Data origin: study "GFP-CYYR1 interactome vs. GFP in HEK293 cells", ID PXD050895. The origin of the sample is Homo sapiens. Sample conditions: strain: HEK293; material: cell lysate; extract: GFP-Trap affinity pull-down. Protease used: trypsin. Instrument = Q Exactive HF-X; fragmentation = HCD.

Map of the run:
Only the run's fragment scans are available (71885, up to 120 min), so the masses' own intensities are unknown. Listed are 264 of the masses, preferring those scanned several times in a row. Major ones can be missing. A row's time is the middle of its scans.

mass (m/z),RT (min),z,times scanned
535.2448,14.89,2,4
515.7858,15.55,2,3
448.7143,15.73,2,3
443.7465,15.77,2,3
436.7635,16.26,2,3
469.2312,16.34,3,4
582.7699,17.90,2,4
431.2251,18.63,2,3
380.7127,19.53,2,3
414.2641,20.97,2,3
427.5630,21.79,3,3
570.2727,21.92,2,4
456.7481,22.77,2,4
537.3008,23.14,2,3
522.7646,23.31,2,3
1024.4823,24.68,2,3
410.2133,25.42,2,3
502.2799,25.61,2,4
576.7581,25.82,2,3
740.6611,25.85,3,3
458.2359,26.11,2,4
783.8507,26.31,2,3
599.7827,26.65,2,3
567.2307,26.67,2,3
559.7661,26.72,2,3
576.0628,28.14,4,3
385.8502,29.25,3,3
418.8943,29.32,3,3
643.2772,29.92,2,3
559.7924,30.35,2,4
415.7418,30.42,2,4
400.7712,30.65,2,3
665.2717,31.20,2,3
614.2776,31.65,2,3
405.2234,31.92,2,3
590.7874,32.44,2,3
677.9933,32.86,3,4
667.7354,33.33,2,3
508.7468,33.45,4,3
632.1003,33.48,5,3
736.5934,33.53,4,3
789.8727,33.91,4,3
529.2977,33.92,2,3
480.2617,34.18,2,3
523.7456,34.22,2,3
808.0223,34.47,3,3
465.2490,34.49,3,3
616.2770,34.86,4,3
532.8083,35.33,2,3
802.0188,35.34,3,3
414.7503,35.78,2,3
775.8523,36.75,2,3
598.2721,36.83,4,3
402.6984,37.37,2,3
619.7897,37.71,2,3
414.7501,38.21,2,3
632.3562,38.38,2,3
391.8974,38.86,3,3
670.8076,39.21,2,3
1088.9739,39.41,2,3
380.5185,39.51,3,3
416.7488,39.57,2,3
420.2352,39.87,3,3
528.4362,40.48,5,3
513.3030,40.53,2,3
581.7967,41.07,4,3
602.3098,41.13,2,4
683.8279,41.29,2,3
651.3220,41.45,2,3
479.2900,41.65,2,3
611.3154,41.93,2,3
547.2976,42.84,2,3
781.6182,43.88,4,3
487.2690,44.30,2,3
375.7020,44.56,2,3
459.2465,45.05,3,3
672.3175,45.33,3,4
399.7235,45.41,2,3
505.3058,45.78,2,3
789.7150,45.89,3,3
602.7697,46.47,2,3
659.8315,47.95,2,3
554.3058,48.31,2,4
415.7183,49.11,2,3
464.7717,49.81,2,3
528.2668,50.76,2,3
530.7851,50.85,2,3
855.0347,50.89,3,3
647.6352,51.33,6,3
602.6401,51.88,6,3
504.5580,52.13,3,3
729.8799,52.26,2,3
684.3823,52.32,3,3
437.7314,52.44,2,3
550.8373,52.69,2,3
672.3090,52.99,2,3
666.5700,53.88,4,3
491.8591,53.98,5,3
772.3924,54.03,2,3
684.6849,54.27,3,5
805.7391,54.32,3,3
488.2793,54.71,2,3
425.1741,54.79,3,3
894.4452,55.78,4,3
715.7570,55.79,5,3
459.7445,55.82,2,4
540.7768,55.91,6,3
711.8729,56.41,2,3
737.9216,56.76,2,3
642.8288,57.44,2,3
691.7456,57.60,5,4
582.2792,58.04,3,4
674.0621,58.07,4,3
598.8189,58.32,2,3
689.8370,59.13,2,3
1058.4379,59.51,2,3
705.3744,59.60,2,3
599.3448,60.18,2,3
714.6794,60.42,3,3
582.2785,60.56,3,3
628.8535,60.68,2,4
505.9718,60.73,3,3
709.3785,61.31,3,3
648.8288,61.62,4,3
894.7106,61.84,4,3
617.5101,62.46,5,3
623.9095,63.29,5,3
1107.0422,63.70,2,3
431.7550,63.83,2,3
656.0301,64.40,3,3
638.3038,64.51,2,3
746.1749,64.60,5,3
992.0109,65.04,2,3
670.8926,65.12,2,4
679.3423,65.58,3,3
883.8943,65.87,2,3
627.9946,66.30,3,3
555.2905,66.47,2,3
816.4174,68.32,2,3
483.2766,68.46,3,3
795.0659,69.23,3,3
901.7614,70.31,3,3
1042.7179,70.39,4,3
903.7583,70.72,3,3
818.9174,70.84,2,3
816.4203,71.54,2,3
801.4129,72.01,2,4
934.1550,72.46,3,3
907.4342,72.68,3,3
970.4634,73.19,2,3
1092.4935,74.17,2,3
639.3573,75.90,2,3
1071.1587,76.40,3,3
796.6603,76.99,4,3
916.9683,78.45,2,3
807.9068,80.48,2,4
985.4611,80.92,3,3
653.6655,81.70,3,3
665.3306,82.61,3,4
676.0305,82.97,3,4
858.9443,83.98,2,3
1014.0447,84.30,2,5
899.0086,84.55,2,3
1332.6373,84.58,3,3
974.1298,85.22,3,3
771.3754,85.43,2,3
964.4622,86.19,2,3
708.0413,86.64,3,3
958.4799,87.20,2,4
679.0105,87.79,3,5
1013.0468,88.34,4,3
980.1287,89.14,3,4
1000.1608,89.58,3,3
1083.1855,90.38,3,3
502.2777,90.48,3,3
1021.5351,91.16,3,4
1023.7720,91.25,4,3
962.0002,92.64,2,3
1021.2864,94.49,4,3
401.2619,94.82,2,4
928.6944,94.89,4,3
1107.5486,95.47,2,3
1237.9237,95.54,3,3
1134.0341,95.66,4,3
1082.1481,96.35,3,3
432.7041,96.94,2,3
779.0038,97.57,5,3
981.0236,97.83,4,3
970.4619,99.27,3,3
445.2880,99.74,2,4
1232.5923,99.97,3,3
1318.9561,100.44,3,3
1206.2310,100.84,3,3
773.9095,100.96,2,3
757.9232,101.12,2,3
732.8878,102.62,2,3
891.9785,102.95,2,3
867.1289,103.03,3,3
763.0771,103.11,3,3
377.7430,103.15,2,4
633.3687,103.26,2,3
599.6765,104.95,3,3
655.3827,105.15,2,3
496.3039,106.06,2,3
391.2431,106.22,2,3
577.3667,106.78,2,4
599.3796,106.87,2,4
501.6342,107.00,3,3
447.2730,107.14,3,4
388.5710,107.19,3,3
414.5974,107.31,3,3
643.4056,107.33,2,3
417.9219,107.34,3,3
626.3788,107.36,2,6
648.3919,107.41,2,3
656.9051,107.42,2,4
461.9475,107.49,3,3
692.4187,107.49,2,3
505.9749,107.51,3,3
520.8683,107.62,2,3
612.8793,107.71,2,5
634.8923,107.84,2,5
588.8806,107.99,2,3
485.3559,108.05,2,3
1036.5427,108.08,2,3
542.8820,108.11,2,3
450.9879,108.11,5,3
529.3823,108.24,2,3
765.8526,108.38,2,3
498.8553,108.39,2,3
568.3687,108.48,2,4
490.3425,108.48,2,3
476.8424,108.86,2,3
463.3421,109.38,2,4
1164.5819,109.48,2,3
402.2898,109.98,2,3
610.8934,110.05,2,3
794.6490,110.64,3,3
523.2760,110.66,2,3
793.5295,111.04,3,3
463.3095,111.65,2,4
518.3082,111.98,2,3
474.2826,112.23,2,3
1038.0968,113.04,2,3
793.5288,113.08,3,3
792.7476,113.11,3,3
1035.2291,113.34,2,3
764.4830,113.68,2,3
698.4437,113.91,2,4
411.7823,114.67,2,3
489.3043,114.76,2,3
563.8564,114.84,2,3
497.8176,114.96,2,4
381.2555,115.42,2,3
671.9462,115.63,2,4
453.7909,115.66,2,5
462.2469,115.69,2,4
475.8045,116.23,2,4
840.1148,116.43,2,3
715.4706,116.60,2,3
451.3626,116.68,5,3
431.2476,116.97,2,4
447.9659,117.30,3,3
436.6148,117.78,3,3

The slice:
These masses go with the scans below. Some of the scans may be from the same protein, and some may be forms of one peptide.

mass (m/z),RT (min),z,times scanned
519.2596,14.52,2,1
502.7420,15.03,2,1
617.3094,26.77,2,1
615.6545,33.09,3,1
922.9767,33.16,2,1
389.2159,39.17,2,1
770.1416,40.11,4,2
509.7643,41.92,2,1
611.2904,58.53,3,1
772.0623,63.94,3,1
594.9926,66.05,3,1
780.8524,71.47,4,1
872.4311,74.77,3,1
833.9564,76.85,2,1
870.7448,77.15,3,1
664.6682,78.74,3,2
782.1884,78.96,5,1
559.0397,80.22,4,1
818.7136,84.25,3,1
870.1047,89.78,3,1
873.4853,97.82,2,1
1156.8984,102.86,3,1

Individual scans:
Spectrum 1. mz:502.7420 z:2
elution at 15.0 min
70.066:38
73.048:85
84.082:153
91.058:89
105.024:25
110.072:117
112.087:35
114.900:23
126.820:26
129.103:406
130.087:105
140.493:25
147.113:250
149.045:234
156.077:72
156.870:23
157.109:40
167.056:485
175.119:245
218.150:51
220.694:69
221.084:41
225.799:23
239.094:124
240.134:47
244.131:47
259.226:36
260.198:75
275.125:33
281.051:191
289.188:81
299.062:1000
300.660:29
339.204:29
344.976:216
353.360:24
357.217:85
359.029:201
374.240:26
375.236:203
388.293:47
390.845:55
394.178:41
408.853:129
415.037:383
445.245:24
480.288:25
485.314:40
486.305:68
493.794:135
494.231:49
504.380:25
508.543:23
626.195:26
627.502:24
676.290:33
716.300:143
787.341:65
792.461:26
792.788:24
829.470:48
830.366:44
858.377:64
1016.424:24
Likeliest peptide: RDNASGDAAK (fairly high)
Source protein: Egl nine homolog 1 (EGLN1, Q9GZT9)
Fragment assignments: 84.082 (K-NH3 immonium); 112.087 (R-NH3 immonium); 129.103 (y1-H2O); 130.087 (y1-NH3); 147.113 (y1); 218.150 (y2); 289.188 (y3); 394.178 (b8(2+)); 494.231 (prec-NH3(2+)); 716.300 (b7); 787.341 (b8); 830.366 (y9-H2O); 858.377 (b9)

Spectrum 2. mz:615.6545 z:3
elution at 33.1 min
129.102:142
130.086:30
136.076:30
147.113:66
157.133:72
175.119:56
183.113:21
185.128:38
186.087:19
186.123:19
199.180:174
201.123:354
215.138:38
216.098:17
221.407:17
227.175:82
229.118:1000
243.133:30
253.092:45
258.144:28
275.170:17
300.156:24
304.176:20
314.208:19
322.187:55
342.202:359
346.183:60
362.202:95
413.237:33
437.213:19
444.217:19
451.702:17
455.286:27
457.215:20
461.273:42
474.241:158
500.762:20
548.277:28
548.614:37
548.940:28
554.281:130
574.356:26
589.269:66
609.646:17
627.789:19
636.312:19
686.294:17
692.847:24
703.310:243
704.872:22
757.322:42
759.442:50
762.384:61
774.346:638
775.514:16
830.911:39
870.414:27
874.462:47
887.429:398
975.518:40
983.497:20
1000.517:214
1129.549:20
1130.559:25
Likeliest peptide: ALHDTGKFTDGQLVSQK (high)
Source protein: Egl nine homolog 1 (EGLN1, Q9GZT9)
Fragment assignments: 129.102 (y1-H2O); 130.086 (y1-NH3); 147.113 (y1); 157.133 (a2); 185.128 (b2); 258.144 (y2-NH3); 275.170 (y2); 304.176 (b3-H2O); 322.187 (b3); 362.202 (y3); 437.213 (b4); 461.273 (y4); 554.281 (y15(3+)); 574.356 (y5); 609.646 (prec-H2O(3+)); 627.789 (b12-NH3(2+)); 636.312 (b12(2+)); 692.847 (b13(2+)); 704.872 (y13(2+)); 759.442 (y7); 762.384 (y14(2+)); 830.911 (y15(2+)); 874.462 (y8); 975.518 (y9)
Likely interfering peptide: VEIIANDQGNR/2 at m/z 614.82, with 175.119 (y1); 229.118 (b2); 342.202 (b3); 346.183 (y3); 455.286 (b4); 474.241 (y4); 589.269 (y5); 703.310 (y6); 774.346 (y7); 887.429 (y8); 1000.517 (y9)

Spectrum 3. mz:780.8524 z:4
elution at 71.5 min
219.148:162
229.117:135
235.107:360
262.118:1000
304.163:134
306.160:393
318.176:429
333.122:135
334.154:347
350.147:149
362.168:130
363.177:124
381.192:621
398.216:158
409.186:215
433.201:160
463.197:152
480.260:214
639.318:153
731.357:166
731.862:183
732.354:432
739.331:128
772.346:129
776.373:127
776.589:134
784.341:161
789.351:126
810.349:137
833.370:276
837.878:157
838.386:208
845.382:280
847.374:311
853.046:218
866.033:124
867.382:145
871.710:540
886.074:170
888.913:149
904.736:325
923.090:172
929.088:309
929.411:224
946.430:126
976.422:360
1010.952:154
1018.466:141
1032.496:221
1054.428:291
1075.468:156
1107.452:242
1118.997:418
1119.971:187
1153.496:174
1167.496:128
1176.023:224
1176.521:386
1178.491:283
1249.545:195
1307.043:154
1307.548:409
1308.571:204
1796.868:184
Likeliest peptide: GFGFVDFNSEEDAKAAKEAMEDGEIDGNK (fairly high)
Source protein: Nucleolin (NCL, P19338)
Fragment assignments: 229.117 (ID internal); 262.118 (b3); 304.163 (GFV internal); 318.176 (y3); 362.168 (FVD internal); 381.192 (a4); 409.186 (b4); 433.201 (y4); 732.354 (y7); 772.346 (b14(2+)); 776.589 (prec-NH3(4+)); 784.341 (y22(3+)); 789.351 (y15(2+)); 833.370 (y23(3+)); 847.374 (y8); 867.382 (b8-NH3); 871.710 (y24(3+)); 888.913 (y17(2+)); 904.736 (y25(3+)); 946.430 (y18(2+)); 976.422 (y9); 1010.952 (y19(2+)); 1075.468 (y20(2+)); 1107.452 (y10); 1118.997 (y21(2+)); 1167.496 (y22-NH3(2+)); 1176.023 (y22(2+)); 1176.521 (y22(2+) iso1); 1178.491 (y11); 1249.545 (y23(2+)); 1307.043 (y24(2+)); 1307.548 (y12)

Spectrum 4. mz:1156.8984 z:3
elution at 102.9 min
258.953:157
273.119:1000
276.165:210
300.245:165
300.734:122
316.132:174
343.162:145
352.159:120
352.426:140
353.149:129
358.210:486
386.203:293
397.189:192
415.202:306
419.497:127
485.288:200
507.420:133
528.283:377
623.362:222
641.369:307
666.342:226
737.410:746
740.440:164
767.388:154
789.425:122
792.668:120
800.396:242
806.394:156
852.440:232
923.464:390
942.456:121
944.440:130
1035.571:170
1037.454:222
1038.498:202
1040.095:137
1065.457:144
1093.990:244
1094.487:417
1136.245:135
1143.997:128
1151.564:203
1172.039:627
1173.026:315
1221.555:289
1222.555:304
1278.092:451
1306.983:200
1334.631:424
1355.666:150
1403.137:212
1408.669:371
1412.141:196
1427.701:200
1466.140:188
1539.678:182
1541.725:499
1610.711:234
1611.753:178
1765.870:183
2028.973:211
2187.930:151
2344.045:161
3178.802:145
Likeliest peptide: ASNLPMSVIIVGVGGADFEAMEQLDADGGPLHTR via the M+1 peak (fairly high)
Source protein: Copine-1 (CPNE1, Q99829)
Fragment assignments: 273.119 (b3); 276.165 (y2); 316.132 (PMS internal); 358.210 (a4); 386.203 (b4); 415.202 (PMSV internal); 528.283 (PMSVI internal); 623.362 (y5); 641.369 (PMSVII internal); 737.410 (y7); 800.396 (b8); 852.440 (y8); 923.464 (y9); 1038.498 (y10); 1093.990 (y21(2+)); 1094.487 (y21(2+) iso1); 1151.564 (y11); 1172.039 (y23(2+)); 1221.555 (y24(2+)); 1278.092 (y25(2+)); 1334.631 (y26(2+)); 1408.669 (y13); 1427.701 (y28(2+)); 1541.725 (y30(2+))

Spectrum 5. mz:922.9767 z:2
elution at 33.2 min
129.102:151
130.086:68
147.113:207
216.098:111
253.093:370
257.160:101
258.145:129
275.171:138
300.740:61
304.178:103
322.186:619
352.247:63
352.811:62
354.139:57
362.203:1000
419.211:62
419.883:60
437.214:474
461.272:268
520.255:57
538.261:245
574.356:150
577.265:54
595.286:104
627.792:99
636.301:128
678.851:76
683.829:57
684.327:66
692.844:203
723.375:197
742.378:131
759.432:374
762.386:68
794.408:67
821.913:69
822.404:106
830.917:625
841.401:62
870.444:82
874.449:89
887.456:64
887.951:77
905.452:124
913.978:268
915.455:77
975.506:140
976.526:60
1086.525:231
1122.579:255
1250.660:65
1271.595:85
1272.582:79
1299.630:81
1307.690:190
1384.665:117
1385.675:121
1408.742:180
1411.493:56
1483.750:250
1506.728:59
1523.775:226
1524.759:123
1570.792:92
Same neutral mass as scan 2, at another charge and at about the same time. The peaks in common include scan 2's y3, y4, y5, y7, y8, y9, y14(2+) and y15(2+).
Likeliest peptide: ALHDTGKFTDGQLVSQK (high)
Source protein: Egl nine homolog 1 (EGLN1, Q9GZT9)
Fragment assignments: 129.102 (y1-H2O); 130.086 (y1-NH3); 147.113 (y1); 216.098 (SQ internal); 253.093 (HD internal); 257.160 (y2-H2O); 258.145 (y2-NH3); 275.171 (y2); 304.178 (b3-H2O); 322.186 (b3); 354.139 (HDT internal); 362.203 (y3); 437.214 (b4); 461.272 (y4); 520.255 (b5-H2O); 538.261 (b5); 574.356 (y5); 577.265 (b6-H2O); 595.286 (b6); 627.792 (b12-NH3(2+)); 636.301 (b12(2+)); 683.829 (b13-H2O(2+)); 684.327 (b13-NH3(2+)); 692.844 (b13(2+)); 723.375 (b7); 742.378 (b14(2+)); 759.432 (y7); 762.386 (y14(2+)); 821.913 (y15-H2O(2+)); 822.404 (y15-NH3(2+)); 830.917 (y15(2+)); 841.401 (b16-NH3(2+)); 870.444 (b8); 874.449 (y8); 887.456 (y16(2+)); 887.951 (y16(2+) iso1); 913.978 (prec-H2O(2+)); 975.506 (y9); 1086.525 (b10); 1122.579 (y10); 1250.660 (y11); 1271.595 (b12); 1307.690 (y12); 1384.665 (b13); 1385.675 (b13 iso1); 1408.742 (y13); 1483.750 (b14); 1506.728 (y14-NH3); 1523.775 (y14); 1570.792 (b15)

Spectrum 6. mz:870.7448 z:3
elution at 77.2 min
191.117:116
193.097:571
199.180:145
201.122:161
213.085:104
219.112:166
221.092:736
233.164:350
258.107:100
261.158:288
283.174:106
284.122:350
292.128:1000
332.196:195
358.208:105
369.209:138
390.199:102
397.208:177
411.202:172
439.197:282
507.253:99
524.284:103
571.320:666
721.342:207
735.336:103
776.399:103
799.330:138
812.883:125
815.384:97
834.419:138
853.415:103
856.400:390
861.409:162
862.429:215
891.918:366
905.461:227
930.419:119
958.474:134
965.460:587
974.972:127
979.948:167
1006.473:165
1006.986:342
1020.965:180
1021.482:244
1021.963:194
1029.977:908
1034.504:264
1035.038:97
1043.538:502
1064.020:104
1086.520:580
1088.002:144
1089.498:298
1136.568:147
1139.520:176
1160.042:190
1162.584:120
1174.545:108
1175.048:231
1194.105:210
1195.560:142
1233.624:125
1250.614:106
Likeliest peptide: GYAFIEFASFEDAKEALNSCNKR (high)
Source protein: Nucleolin (NCL, P19338)
Fragment assignments: 191.117 (AF-CO internal); 193.097 (a2); 219.112 (AF internal); 221.092 (b2); 233.164 (FI-CO internal); 261.158 (FI internal); 292.128 (b3); 332.196 (AFI internal); 390.199 (FIE internal); 411.202 (a4); 439.197 (b4); 721.342 (y6); 812.883 (y14(2+)); 834.419 (y7); 856.400 (y15(2+)); 891.918 (y16(2+)); 905.461 (y8); 965.460 (y17(2+)); 1020.965 (y18-H2O(2+)); 1021.482 (y18-NH3(2+)); 1029.977 (y18(2+)); 1034.504 (y9); 1086.520 (y19(2+)); 1160.042 (y20(2+)); 1162.584 (y10); 1195.560 (y21(2+)); 1233.624 (y11)

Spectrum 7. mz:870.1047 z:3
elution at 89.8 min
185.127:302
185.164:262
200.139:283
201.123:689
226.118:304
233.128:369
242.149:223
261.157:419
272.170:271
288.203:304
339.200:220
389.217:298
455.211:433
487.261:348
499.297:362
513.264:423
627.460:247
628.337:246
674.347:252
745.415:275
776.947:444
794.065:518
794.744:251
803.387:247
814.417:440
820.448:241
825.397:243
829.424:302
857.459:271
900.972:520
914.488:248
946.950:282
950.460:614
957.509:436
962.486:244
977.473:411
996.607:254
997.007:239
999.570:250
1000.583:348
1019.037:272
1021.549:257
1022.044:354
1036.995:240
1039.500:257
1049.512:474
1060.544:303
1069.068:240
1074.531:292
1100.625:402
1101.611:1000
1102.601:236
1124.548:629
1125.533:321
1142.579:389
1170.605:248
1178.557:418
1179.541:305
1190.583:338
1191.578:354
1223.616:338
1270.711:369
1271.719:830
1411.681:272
Likeliest peptide: N[Deamidated]LPYKVTQDELKEVFEDAAEIR (low) / NLPYKVTQDELKEVFEDAAEIR via the M+1 peak (very low) / NLPYKVTQ[Deamidated]DELKEVFEDAAEIR (very low)
Source protein: Nucleolin (NCL, P19338)
Fragment assignments under the best match: 201.123 (a2); 288.203 (y2); 674.347 (y6); 794.065 (y20(3+)); 803.387 (y7); 946.950 (y16(2+)); 950.460 (y8); 1049.512 (y9); 1060.544 (b9); 1178.557 (y10); 1190.583 (y20(2+))

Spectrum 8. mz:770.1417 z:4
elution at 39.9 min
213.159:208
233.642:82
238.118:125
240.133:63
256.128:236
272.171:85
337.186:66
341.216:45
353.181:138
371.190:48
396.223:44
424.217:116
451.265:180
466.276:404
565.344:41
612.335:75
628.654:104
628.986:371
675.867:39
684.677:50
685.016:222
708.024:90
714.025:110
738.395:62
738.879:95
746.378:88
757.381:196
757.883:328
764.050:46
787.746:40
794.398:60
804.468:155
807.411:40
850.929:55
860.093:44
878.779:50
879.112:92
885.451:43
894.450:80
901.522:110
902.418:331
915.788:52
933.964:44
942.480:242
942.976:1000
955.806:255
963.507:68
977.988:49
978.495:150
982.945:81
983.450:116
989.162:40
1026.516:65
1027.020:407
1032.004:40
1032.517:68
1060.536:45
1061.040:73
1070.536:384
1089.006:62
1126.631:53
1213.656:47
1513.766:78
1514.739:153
Likeliest peptide: LVCQGSEGALGHGVGPHQHSGPAPPAAVPPPR (fairly high)
Source protein: Egl nine homolog 1 (EGLN1, Q9GZT9)
Fragment assignments: 213.159 (b2); 233.642 (y4(2+)); 240.133 (PAA internal); 272.171 (y2); 337.186 (APPA internal); 371.190 (EGAL internal); 451.265 (y9(2+)); 466.276 (y4); 565.344 (y5); 675.867 (y14(2+)); 787.746 (y25(3+)); 804.468 (y8); 878.779 (y28(3+)); 879.112 (y28(3+) iso1); 885.451 (y18(2+)); 901.522 (y9); 955.806 (y30(3+)); 963.507 (y20(2+)); 1026.516 (prec(3+)); 1060.536 (y22(2+)); 1061.040 (y22(2+) iso1); 1089.006 (b23(2+)); 1126.631 (y12); 1213.656 (y13)

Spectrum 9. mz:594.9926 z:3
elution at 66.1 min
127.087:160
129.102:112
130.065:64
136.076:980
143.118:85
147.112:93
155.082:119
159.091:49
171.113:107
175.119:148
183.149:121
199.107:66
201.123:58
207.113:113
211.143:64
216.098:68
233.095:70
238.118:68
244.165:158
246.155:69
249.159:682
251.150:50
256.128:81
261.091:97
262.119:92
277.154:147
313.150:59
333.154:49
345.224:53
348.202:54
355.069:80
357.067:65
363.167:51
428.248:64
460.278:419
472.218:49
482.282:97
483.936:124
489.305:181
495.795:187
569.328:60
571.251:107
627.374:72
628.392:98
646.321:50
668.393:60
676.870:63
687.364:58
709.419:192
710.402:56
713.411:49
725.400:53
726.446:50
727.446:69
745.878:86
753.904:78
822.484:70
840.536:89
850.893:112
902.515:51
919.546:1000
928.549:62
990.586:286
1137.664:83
Likeliest peptide: LYGPTNFAPIINHVAR (high)
Source protein: Copine-1 (CPNE1, Q99829)
Fragment assignments: 127.087 (GP-CO internal); 136.076 (Y immonium); 143.118 (VA-CO internal); 155.082 (GP internal); 171.113 (VA internal); 175.119 (y1); 183.149 (PI-CO internal); 199.107 (PT internal); 211.143 (PI internal); 216.098 (TN internal); 238.118 (GPT-H2O internal); 246.155 (y2); 249.159 (a2); 256.128 (GPT internal); 262.119 (NF internal); 277.154 (b2); 313.150 (PTN internal); 333.154 (NFA internal); 345.224 (y3); 363.167 (TNF internal); 460.278 (y8(2+)); 482.282 (y4); 483.936 (y13(3+)); 495.795 (y9(2+)); 569.328 (y10(2+)); 646.321 (b6); 676.870 (y12(2+)); 725.400 (y13(2+)); 753.904 (y14(2+)); 822.484 (y7); 902.515 (y8-NH3); 919.546 (y8); 990.586 (y9)

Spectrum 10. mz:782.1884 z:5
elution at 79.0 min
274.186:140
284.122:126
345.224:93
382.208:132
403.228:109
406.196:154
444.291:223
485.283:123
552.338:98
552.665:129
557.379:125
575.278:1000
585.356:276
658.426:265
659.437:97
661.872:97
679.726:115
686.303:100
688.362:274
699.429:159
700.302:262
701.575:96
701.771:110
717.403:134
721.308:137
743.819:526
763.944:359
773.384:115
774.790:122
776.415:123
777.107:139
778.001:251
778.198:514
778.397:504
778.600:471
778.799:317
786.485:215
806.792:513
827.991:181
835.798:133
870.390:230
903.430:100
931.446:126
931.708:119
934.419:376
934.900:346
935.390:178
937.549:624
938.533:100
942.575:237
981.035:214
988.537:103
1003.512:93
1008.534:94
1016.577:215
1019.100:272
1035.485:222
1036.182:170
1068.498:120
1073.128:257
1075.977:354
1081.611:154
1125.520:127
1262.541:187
Likeliest peptide: not identified

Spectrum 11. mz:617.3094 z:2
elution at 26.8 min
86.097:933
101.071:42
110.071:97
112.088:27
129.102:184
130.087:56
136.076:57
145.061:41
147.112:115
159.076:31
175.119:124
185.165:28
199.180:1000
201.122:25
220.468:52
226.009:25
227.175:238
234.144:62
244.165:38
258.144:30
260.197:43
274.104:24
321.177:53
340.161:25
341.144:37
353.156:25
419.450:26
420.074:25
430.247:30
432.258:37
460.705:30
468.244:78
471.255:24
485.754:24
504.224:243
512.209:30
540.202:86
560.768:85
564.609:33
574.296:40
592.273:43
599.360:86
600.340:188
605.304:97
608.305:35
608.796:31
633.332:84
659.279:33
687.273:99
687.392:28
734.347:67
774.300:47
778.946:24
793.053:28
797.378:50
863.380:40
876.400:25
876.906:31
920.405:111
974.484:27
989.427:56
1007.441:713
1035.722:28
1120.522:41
Likeliest peptide: LISGEEHFSSK (high)
Source protein: DCN1-like protein 5 (DCUN1D5, Q9BTE7)
Fragment assignments: 86.097 (L/I immonium); 110.071 (H immonium); 129.102 (y1-H2O); 130.087 (y1-NH3); 145.061 (SG internal); 147.112 (y1); 199.180 (a2); 201.122 (IS internal); 227.175 (b2); 234.144 (y2); 258.144 (ISG internal); 274.104 (SGE internal); 321.177 (y3); 460.705 (y8(2+)); 468.244 (y4); 504.224 (y9(2+)); 560.768 (y10(2+)); 605.304 (y5); 608.305 (prec-H2O(2+)); 608.796 (prec-NH3(2+)); 734.347 (y6); 863.380 (y7); 920.405 (y8); 989.427 (y9-H2O); 1007.441 (y9); 1120.522 (y10)

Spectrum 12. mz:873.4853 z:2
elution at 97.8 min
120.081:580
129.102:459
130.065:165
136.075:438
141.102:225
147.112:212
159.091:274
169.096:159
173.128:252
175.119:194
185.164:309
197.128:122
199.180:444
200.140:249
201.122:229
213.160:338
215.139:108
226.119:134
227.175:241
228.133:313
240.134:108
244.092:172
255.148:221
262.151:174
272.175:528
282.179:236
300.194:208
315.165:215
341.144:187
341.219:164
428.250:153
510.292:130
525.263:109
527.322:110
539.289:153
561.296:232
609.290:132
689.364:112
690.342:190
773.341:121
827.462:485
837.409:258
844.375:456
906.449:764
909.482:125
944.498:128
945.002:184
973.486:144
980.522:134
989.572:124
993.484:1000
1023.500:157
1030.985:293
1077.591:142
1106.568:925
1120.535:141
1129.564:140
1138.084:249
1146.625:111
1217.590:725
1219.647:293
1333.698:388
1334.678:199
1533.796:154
Likeliest peptide: LVSLNLLSPTVLSMCR (high)
Source protein: Alpha-ketoglutarate-dependent dioxygenase alkB homolog 4 (ALKBH4, Q9NXW9)
Fragment assignments: 175.119 (y1); 185.164 (a2); 213.160 (b2); 282.179 (b3-H2O); 300.194 (b3); 315.165 (SLN internal); 341.219 (LNL internal); 428.250 (SLNL internal); 510.292 (b5-NH3); 527.322 (b5); 609.290 (y5); 690.342 (y6-H2O); 906.449 (y8); 993.484 (y9); 1106.568 (y10); 1219.647 (y11); 1333.698 (y12); 1533.796 (y14)

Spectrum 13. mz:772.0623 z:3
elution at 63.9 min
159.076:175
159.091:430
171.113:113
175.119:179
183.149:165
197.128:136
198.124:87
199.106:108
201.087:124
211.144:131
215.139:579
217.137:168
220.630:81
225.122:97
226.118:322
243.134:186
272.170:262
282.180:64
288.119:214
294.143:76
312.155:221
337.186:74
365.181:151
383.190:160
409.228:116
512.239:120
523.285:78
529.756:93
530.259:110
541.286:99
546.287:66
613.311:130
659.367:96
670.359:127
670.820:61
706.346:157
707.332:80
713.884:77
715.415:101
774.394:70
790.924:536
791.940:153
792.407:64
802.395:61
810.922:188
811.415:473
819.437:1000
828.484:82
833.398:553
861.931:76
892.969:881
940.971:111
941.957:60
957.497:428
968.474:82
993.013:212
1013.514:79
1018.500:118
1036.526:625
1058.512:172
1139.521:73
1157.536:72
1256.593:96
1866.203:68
Likeliest peptide: ELSAEFGPGGRQQELGQELLR (high)
Source protein: Alpha-ketoglutarate-dependent dioxygenase alkB homolog 4 (ALKBH4, Q9NXW9)
Fragment assignments: 159.076 (SA internal); 171.113 (LG internal); 175.119 (y1); 201.087 (AE internal); 215.139 (a2); 225.122 (b2-H2O); 243.134 (b2); 288.119 (SAE internal); 312.155 (b3-H2O); 383.190 (b4-H2O); 512.239 (b5-H2O); 670.820 (b13-NH3(2+)); 713.884 (y12(2+)); 715.415 (y6); 790.924 (y14(2+)); 810.922 (y15-NH3(2+)); 819.437 (y15(2+)); 828.484 (y7); 892.969 (y16(2+)); 957.497 (y17(2+)); 993.013 (y18(2+)); 1036.526 (y19(2+))

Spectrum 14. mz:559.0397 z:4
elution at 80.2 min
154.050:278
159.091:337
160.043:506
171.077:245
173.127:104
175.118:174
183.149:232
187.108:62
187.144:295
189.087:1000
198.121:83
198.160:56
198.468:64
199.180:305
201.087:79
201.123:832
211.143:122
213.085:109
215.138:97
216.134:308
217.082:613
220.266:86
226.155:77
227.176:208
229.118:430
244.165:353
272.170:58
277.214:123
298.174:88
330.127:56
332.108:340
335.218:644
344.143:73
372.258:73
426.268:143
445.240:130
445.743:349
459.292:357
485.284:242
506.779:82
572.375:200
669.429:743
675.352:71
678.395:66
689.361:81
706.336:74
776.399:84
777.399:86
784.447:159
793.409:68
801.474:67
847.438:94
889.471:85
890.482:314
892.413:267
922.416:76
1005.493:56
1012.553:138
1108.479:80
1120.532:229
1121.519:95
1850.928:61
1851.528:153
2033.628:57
Likeliest peptide: SEDISKFDWLDLDPLSKPK (high)
Source protein: Phosphatidylinositol 4-phosphate 3-kinase C2 domain-containing subunit alpha (PIK3C2A, O00443)
Fragment assignments: 159.091 (W immonium); 189.087 (a2); 217.082 (b2); 226.155 (y2-H2O); 244.165 (y2); 298.174 (PLS internal); 332.108 (b3); 335.218 (y6(2+)); 344.143 (DLD internal); 372.258 (y3); 426.268 (PLSK internal); 459.292 (y4); 506.779 (y9(2+)); 572.375 (y5); 669.429 (y6); 784.447 (y7); 922.416 (b8); 1012.553 (y9); 1108.479 (b9)

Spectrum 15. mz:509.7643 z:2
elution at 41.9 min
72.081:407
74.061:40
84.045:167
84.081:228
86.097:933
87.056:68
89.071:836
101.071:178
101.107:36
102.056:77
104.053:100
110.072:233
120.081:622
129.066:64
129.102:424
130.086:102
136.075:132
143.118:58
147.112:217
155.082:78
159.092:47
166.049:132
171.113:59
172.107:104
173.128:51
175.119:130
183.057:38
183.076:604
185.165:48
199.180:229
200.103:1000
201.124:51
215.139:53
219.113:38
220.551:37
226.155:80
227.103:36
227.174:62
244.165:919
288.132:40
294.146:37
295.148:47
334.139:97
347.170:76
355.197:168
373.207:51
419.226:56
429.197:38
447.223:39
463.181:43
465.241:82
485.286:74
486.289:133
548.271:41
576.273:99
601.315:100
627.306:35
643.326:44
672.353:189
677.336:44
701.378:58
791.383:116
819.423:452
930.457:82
Likeliest peptide: AQFADIEPK (high)
Source protein: Egl nine homolog 1 (EGLN1, Q9GZT9)
Fragment assignments: 84.045 (E-H2O immonium); 84.081 (K-NH3 immonium); 86.097 (L/I immonium); 101.071 (Q immonium); 101.107 (K immonium); 102.056 (E immonium); 120.081 (F immonium); 129.102 (y1-H2O); 130.086 (y1-NH3); 147.112 (y1); 172.107 (a2); 183.076 (b2-NH3); 200.103 (b2); 219.113 (FA internal); 226.155 (y2-H2O); 227.103 (EP internal); 244.165 (y2); 334.139 (FAD internal); 347.170 (b3); 355.197 (y3-H2O); 373.207 (y3); 429.197 (ADIE internal); 447.223 (FADI internal); 465.241 (y8-H2O(2+)); 486.289 (y4); 601.315 (y5); 672.353 (y6); 819.423 (y7); 930.457 (y8-NH3)

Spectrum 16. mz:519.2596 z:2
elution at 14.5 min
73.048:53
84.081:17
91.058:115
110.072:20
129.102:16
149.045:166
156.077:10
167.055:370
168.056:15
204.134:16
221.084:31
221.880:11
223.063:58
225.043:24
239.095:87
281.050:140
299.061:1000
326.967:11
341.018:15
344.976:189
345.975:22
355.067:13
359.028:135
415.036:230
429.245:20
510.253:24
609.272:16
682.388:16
Likeliest peptide: GGGGDHKPQGK (low)
Source protein: Nucleolin (NCL, P19338), if the peptide is right
Fragment assignments: 84.081 (K-NH3 immonium); 110.072 (H immonium); 129.102 (y1-H2O); 204.134 (y2); 429.245 (y4); 510.253 (prec-H2O(2+)); 609.272 (b7)

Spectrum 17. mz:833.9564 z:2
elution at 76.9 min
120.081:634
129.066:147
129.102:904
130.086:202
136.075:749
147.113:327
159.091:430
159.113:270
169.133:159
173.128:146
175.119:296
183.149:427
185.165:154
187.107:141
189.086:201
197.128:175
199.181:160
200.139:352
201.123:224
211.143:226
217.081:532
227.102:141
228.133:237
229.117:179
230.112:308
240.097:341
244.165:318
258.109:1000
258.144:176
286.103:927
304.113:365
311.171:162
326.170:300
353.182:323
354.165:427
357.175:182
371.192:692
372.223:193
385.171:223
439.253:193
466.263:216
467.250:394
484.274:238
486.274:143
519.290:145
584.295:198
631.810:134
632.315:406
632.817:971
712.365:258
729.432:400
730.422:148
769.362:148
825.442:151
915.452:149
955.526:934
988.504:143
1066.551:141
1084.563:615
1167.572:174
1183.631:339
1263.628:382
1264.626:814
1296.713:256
Likeliest peptide: QEILVEPEPLFGAPK (high)
Source protein: UBX domain-containing protein 7 (UBXN7, O94888)
Fragment assignments: 120.081 (F immonium); 129.066 (GA internal); 129.102 (y1-H2O); 130.086 (y1-NH3); 147.113 (y1); 183.149 (PL-CO internal); 201.123 (VE-CO internal); 211.143 (PL internal); 227.102 (EP internal); 229.117 (VE internal); 230.112 (a2); 240.097 (b2-H2O); 244.165 (y2); 258.109 (b2); 326.170 (VEP internal); 353.182 (b3-H2O); 354.165 (b3-NH3); 371.192 (b3); 372.223 (y4); 439.253 (LVEP internal); 466.263 (b4-H2O); 467.250 (b4-NH3); 484.274 (b4); 519.290 (y5); 729.432 (y7); 825.442 (prec-NH3(2+)); 955.526 (y9); 1066.551 (y10-H2O); 1084.563 (y10); 1183.631 (y11); 1296.713 (y12)

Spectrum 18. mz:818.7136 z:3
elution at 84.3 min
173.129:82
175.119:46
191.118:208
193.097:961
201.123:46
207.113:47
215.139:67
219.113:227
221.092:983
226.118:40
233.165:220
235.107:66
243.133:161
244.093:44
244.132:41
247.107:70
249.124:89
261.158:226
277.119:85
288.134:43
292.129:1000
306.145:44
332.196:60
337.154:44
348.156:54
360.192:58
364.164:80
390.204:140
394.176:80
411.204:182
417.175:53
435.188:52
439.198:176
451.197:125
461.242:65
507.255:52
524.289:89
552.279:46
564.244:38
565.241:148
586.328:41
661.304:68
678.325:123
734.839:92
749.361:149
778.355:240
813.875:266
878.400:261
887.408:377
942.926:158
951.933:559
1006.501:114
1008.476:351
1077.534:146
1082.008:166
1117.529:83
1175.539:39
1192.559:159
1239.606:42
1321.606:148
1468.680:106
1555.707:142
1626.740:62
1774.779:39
Relative to scan 6, the neutral mass is about 156.09 Da lighter. The peaks in common include scan 6's b2, b3 and b4. Shifted by that mass: scan 6's y6 to 565.241 (y5 here), y7 to 678.325 (y6 here), y8 to 749.361 (y7 here), y9 to 878.400 (y8 here), y10 to 1006.501 (y9 here).
Likeliest peptide: GYAFIEFASFEDAKEALNSCNK (high)
Source protein: Nucleolin (NCL, P19338)
Fragment assignments: 191.118 (AF-CO internal); 193.097 (a2); 207.113 (YA-CO internal); 215.139 (IE-CO internal); 219.113 (AF internal); 221.092 (b2); 235.107 (YA internal); 243.133 (IE internal); 244.132 (y2-NH3); 249.124 (EF-CO internal); 261.158 (y2); 277.119 (EF internal); 288.134 (FAS-H2O internal); 292.129 (b3); 306.145 (FAS internal); 332.196 (AFI internal); 348.156 (EFA internal); 364.164 (y3); 390.204 (FIE internal); 411.204 (a4); 435.188 (EFAS internal); 439.198 (b4); 451.197 (y4); 461.242 (AFIE internal); 524.289 (a5); 552.279 (b5); 565.241 (y5); 661.304 (y12(2+)); 678.325 (y6); 734.839 (y13(2+)); 749.361 (y7); 778.355 (y14(2+)); 813.875 (y15(2+)); 878.400 (y8); 887.408 (y16(2+)); 942.926 (y17-H2O(2+)); 951.933 (y17(2+)); 1006.501 (y9); 1008.476 (y18(2+)); 1077.534 (y10); 1082.008 (y19(2+)); 1117.529 (y20(2+)); 1175.539 (y11-NH3); 1192.559 (y11); 1321.606 (y12); 1468.680 (y13); 1555.707 (y14); 1626.740 (y15)

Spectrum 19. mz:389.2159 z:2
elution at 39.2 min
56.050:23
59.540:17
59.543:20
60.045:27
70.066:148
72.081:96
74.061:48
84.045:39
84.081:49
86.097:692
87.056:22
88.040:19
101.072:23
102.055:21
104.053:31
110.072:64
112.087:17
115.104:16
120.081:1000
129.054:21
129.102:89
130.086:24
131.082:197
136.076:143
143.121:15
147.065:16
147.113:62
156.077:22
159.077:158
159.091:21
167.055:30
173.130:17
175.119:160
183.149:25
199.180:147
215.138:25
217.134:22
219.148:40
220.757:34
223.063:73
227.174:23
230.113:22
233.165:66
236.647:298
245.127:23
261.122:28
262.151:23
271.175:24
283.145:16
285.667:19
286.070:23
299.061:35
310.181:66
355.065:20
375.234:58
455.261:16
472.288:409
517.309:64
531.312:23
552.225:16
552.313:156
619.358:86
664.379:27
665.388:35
Likeliest peptide: SAFPLSR (high)
Source protein: NF-kappa-B inhibitor-interacting Ras-like protein 2 (NKIRAS2, Q9NYR9)
Fragment assignments: 60.045 (a1); 70.066 (P immonium); 86.097 (L/I immonium); 112.087 (R-NH3 immonium); 120.081 (F immonium); 131.082 (a2); 159.077 (b2); 175.119 (y1); 236.647 (y4(2+)); 245.127 (y2-NH3); 262.151 (y2); 310.181 (y5(2+)); 375.234 (y3); 455.261 (y4-NH3); 472.288 (y4); 619.358 (y5)

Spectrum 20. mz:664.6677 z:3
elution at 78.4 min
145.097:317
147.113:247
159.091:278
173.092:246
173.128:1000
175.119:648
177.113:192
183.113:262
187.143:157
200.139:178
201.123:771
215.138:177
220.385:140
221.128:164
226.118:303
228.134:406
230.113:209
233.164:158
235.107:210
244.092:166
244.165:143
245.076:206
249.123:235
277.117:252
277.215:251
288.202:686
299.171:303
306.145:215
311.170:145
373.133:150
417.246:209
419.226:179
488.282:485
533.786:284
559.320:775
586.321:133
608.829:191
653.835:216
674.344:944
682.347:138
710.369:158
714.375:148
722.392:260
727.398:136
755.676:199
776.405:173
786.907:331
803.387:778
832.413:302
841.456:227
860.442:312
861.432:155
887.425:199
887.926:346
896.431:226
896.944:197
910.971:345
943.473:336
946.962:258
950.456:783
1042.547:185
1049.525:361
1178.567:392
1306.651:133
Likeliest peptide: VTQDELKEVFEDAAEIR (high)
Source protein: Nucleolin (NCL, P19338)
Fragment assignments: 173.128 (a2); 175.119 (y1); 183.113 (b2-H2O); 201.123 (b2); 230.113 (TQ internal); 244.092 (QD internal); 245.076 (DE internal); 249.123 (FE-CO internal); 277.117 (FE internal); 288.202 (y2); 311.170 (b3-H2O); 373.133 (QDE internal); 417.246 (y3); 488.282 (y4); 559.320 (y5); 653.835 (y11(2+)); 674.344 (y6); 710.369 (y12(2+)); 803.387 (y7); 832.413 (y14(2+)); 887.926 (y15-NH3(2+)); 896.431 (y15(2+)); 943.473 (b8); 946.962 (y16(2+)); 950.456 (y8); 1042.547 (b9); 1049.525 (y9); 1178.567 (y10); 1306.651 (y11)

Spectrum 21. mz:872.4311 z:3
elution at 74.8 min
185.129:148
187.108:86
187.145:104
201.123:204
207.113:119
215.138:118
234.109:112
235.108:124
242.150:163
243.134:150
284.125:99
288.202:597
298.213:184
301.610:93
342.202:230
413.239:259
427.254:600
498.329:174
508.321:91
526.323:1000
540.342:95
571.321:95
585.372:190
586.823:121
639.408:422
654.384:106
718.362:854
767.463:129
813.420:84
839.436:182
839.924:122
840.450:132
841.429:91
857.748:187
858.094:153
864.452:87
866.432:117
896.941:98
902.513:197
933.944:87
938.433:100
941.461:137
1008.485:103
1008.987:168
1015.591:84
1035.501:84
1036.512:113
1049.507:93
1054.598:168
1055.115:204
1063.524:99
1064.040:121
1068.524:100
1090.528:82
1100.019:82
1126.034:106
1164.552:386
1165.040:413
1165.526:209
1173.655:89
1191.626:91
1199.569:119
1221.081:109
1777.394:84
Likeliest peptide: SIFDGFRDFQTETIRQEQELR (fairly high)
Source protein: UBX domain-containing protein 7 (UBXN7, O94888)
Fragment assignments: 201.123 (b2); 288.202 (y2); 586.823 (y9(2+)); 839.436 (y13(2+)); 866.432 (prec-H2O(3+)); 896.941 (y14(2+)); 938.433 (b8); 941.461 (y7-NH3); 1068.524 (y17-NH3(2+)); 1100.019 (b18(2+)); 1126.034 (y18-NH3(2+)); 1164.552 (b19(2+)); 1199.569 (y19-NH3(2+)); 1221.081 (b20(2+))

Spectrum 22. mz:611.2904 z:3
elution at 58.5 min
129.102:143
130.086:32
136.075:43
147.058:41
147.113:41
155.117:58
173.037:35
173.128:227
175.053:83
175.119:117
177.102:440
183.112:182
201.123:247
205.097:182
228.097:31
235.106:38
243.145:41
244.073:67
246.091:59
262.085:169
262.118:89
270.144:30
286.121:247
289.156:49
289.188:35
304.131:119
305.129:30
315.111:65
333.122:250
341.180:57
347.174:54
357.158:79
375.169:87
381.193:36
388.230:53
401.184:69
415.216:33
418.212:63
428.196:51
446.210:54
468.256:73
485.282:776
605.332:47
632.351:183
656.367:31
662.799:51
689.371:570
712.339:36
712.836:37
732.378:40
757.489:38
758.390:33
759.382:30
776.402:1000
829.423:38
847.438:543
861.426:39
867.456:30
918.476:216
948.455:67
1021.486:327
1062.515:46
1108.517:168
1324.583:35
Likeliest peptide: GFGFVDFNSEEDAKAAK (high)
Source protein: Nucleolin (NCL, P19338)
Fragment assignments: 129.102 (y1-H2O); 130.086 (y1-NH3); 147.113 (y1); 177.102 (a2); 201.123 (y2-NH3); 205.097 (b2); 262.118 (b3); 289.188 (y3); 662.799 (y12(2+)); 712.339 (y13(2+)); 712.836 (y13(2+) iso1); 732.378 (y7); 861.426 (y8); 948.455 (y9); 1062.515 (y10); 1324.583 (y12)

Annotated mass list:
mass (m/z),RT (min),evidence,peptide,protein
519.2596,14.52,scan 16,GGGGDHKPQGK (uncertain),"NCL, if the peptide is right"
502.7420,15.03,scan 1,RDNASGDAAK,EGLN1
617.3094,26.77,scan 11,LISGEEHFSSK,DCUN1D5
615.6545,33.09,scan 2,ALHDTGKFTDGQLVSQK,EGLN1
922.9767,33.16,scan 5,ALHDTGKFTDGQLVSQK,EGLN1
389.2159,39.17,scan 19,SAFPLSR,NKIRAS2
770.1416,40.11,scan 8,LVCQGSEGALGHGVGPHQHSGPAPPAAVPPPR,EGLN1
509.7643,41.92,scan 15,AQFADIEPK,EGLN1
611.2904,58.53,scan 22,GFGFVDFNSEEDAKAAK,NCL
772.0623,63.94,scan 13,ELSAEFGPGGRQQELGQELLR,ALKBH4
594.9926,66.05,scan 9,LYGPTNFAPIINHVAR,CPNE1
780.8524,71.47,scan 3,GFGFVDFNSEEDAKAAKEAMEDGEIDGNK,NCL
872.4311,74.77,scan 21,SIFDGFRDFQTETIRQEQELR,UBXN7
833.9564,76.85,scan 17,QEILVEPEPLFGAPK,UBXN7
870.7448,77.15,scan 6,GYAFIEFASFEDAKEALNSCNKR,NCL
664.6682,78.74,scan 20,VTQDELKEVFEDAAEIR,NCL
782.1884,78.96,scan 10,unassigned,-
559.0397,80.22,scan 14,SEDISKFDWLDLDPLSKPK,PIK3C2A
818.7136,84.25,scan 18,GYAFIEFASFEDAKEALNSCNK,NCL
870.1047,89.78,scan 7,N[Deamidated]LPYKVTQDELKEVFEDAAEIR (modification uncertain),NCL
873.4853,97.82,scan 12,LVSLNLLSPTVLSMCR,ALKBH4
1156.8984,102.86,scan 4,ASNLPMSVIIVGVGGADFEAMEQLDADGGPLHTR via the M+1 peak,CPNE1

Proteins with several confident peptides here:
- Scans 1, 2, 5, 8 and 15: 4 peptides of Egl nine homolog 1 (EGLN1, Q9GZT9). These scans cover residues 56-87, 100-109, 228-244 and 351-359 of its 426 residues.
- Scans 3, 6, 7, 18, 20 and 22: 6 peptides of Nucleolin (NCL, P19338). These scans cover residues 399-420, 524-546 and 611-639 of its 710 residues. Scan 16 may belong here too.
- Scans 4 and 9: 2 peptides of Copine-1 (CPNE1, Q99829). These scans cover residues 385-400 and 438-471 of its 537 residues.
- Scans 12 and 13: 2 peptides of Alpha-ketoglutarate-dependent dioxygenase alkB homolog 4 (ALKBH4, Q9NXW9). These scans cover residues 180-195 and 272-292 of its 302 residues.
- Scans 17 and 21: 2 peptides of UBX domain-containing protein 7 (UBXN7, O94888). These scans cover residues 85-99 and 106-126 of its 489 residues.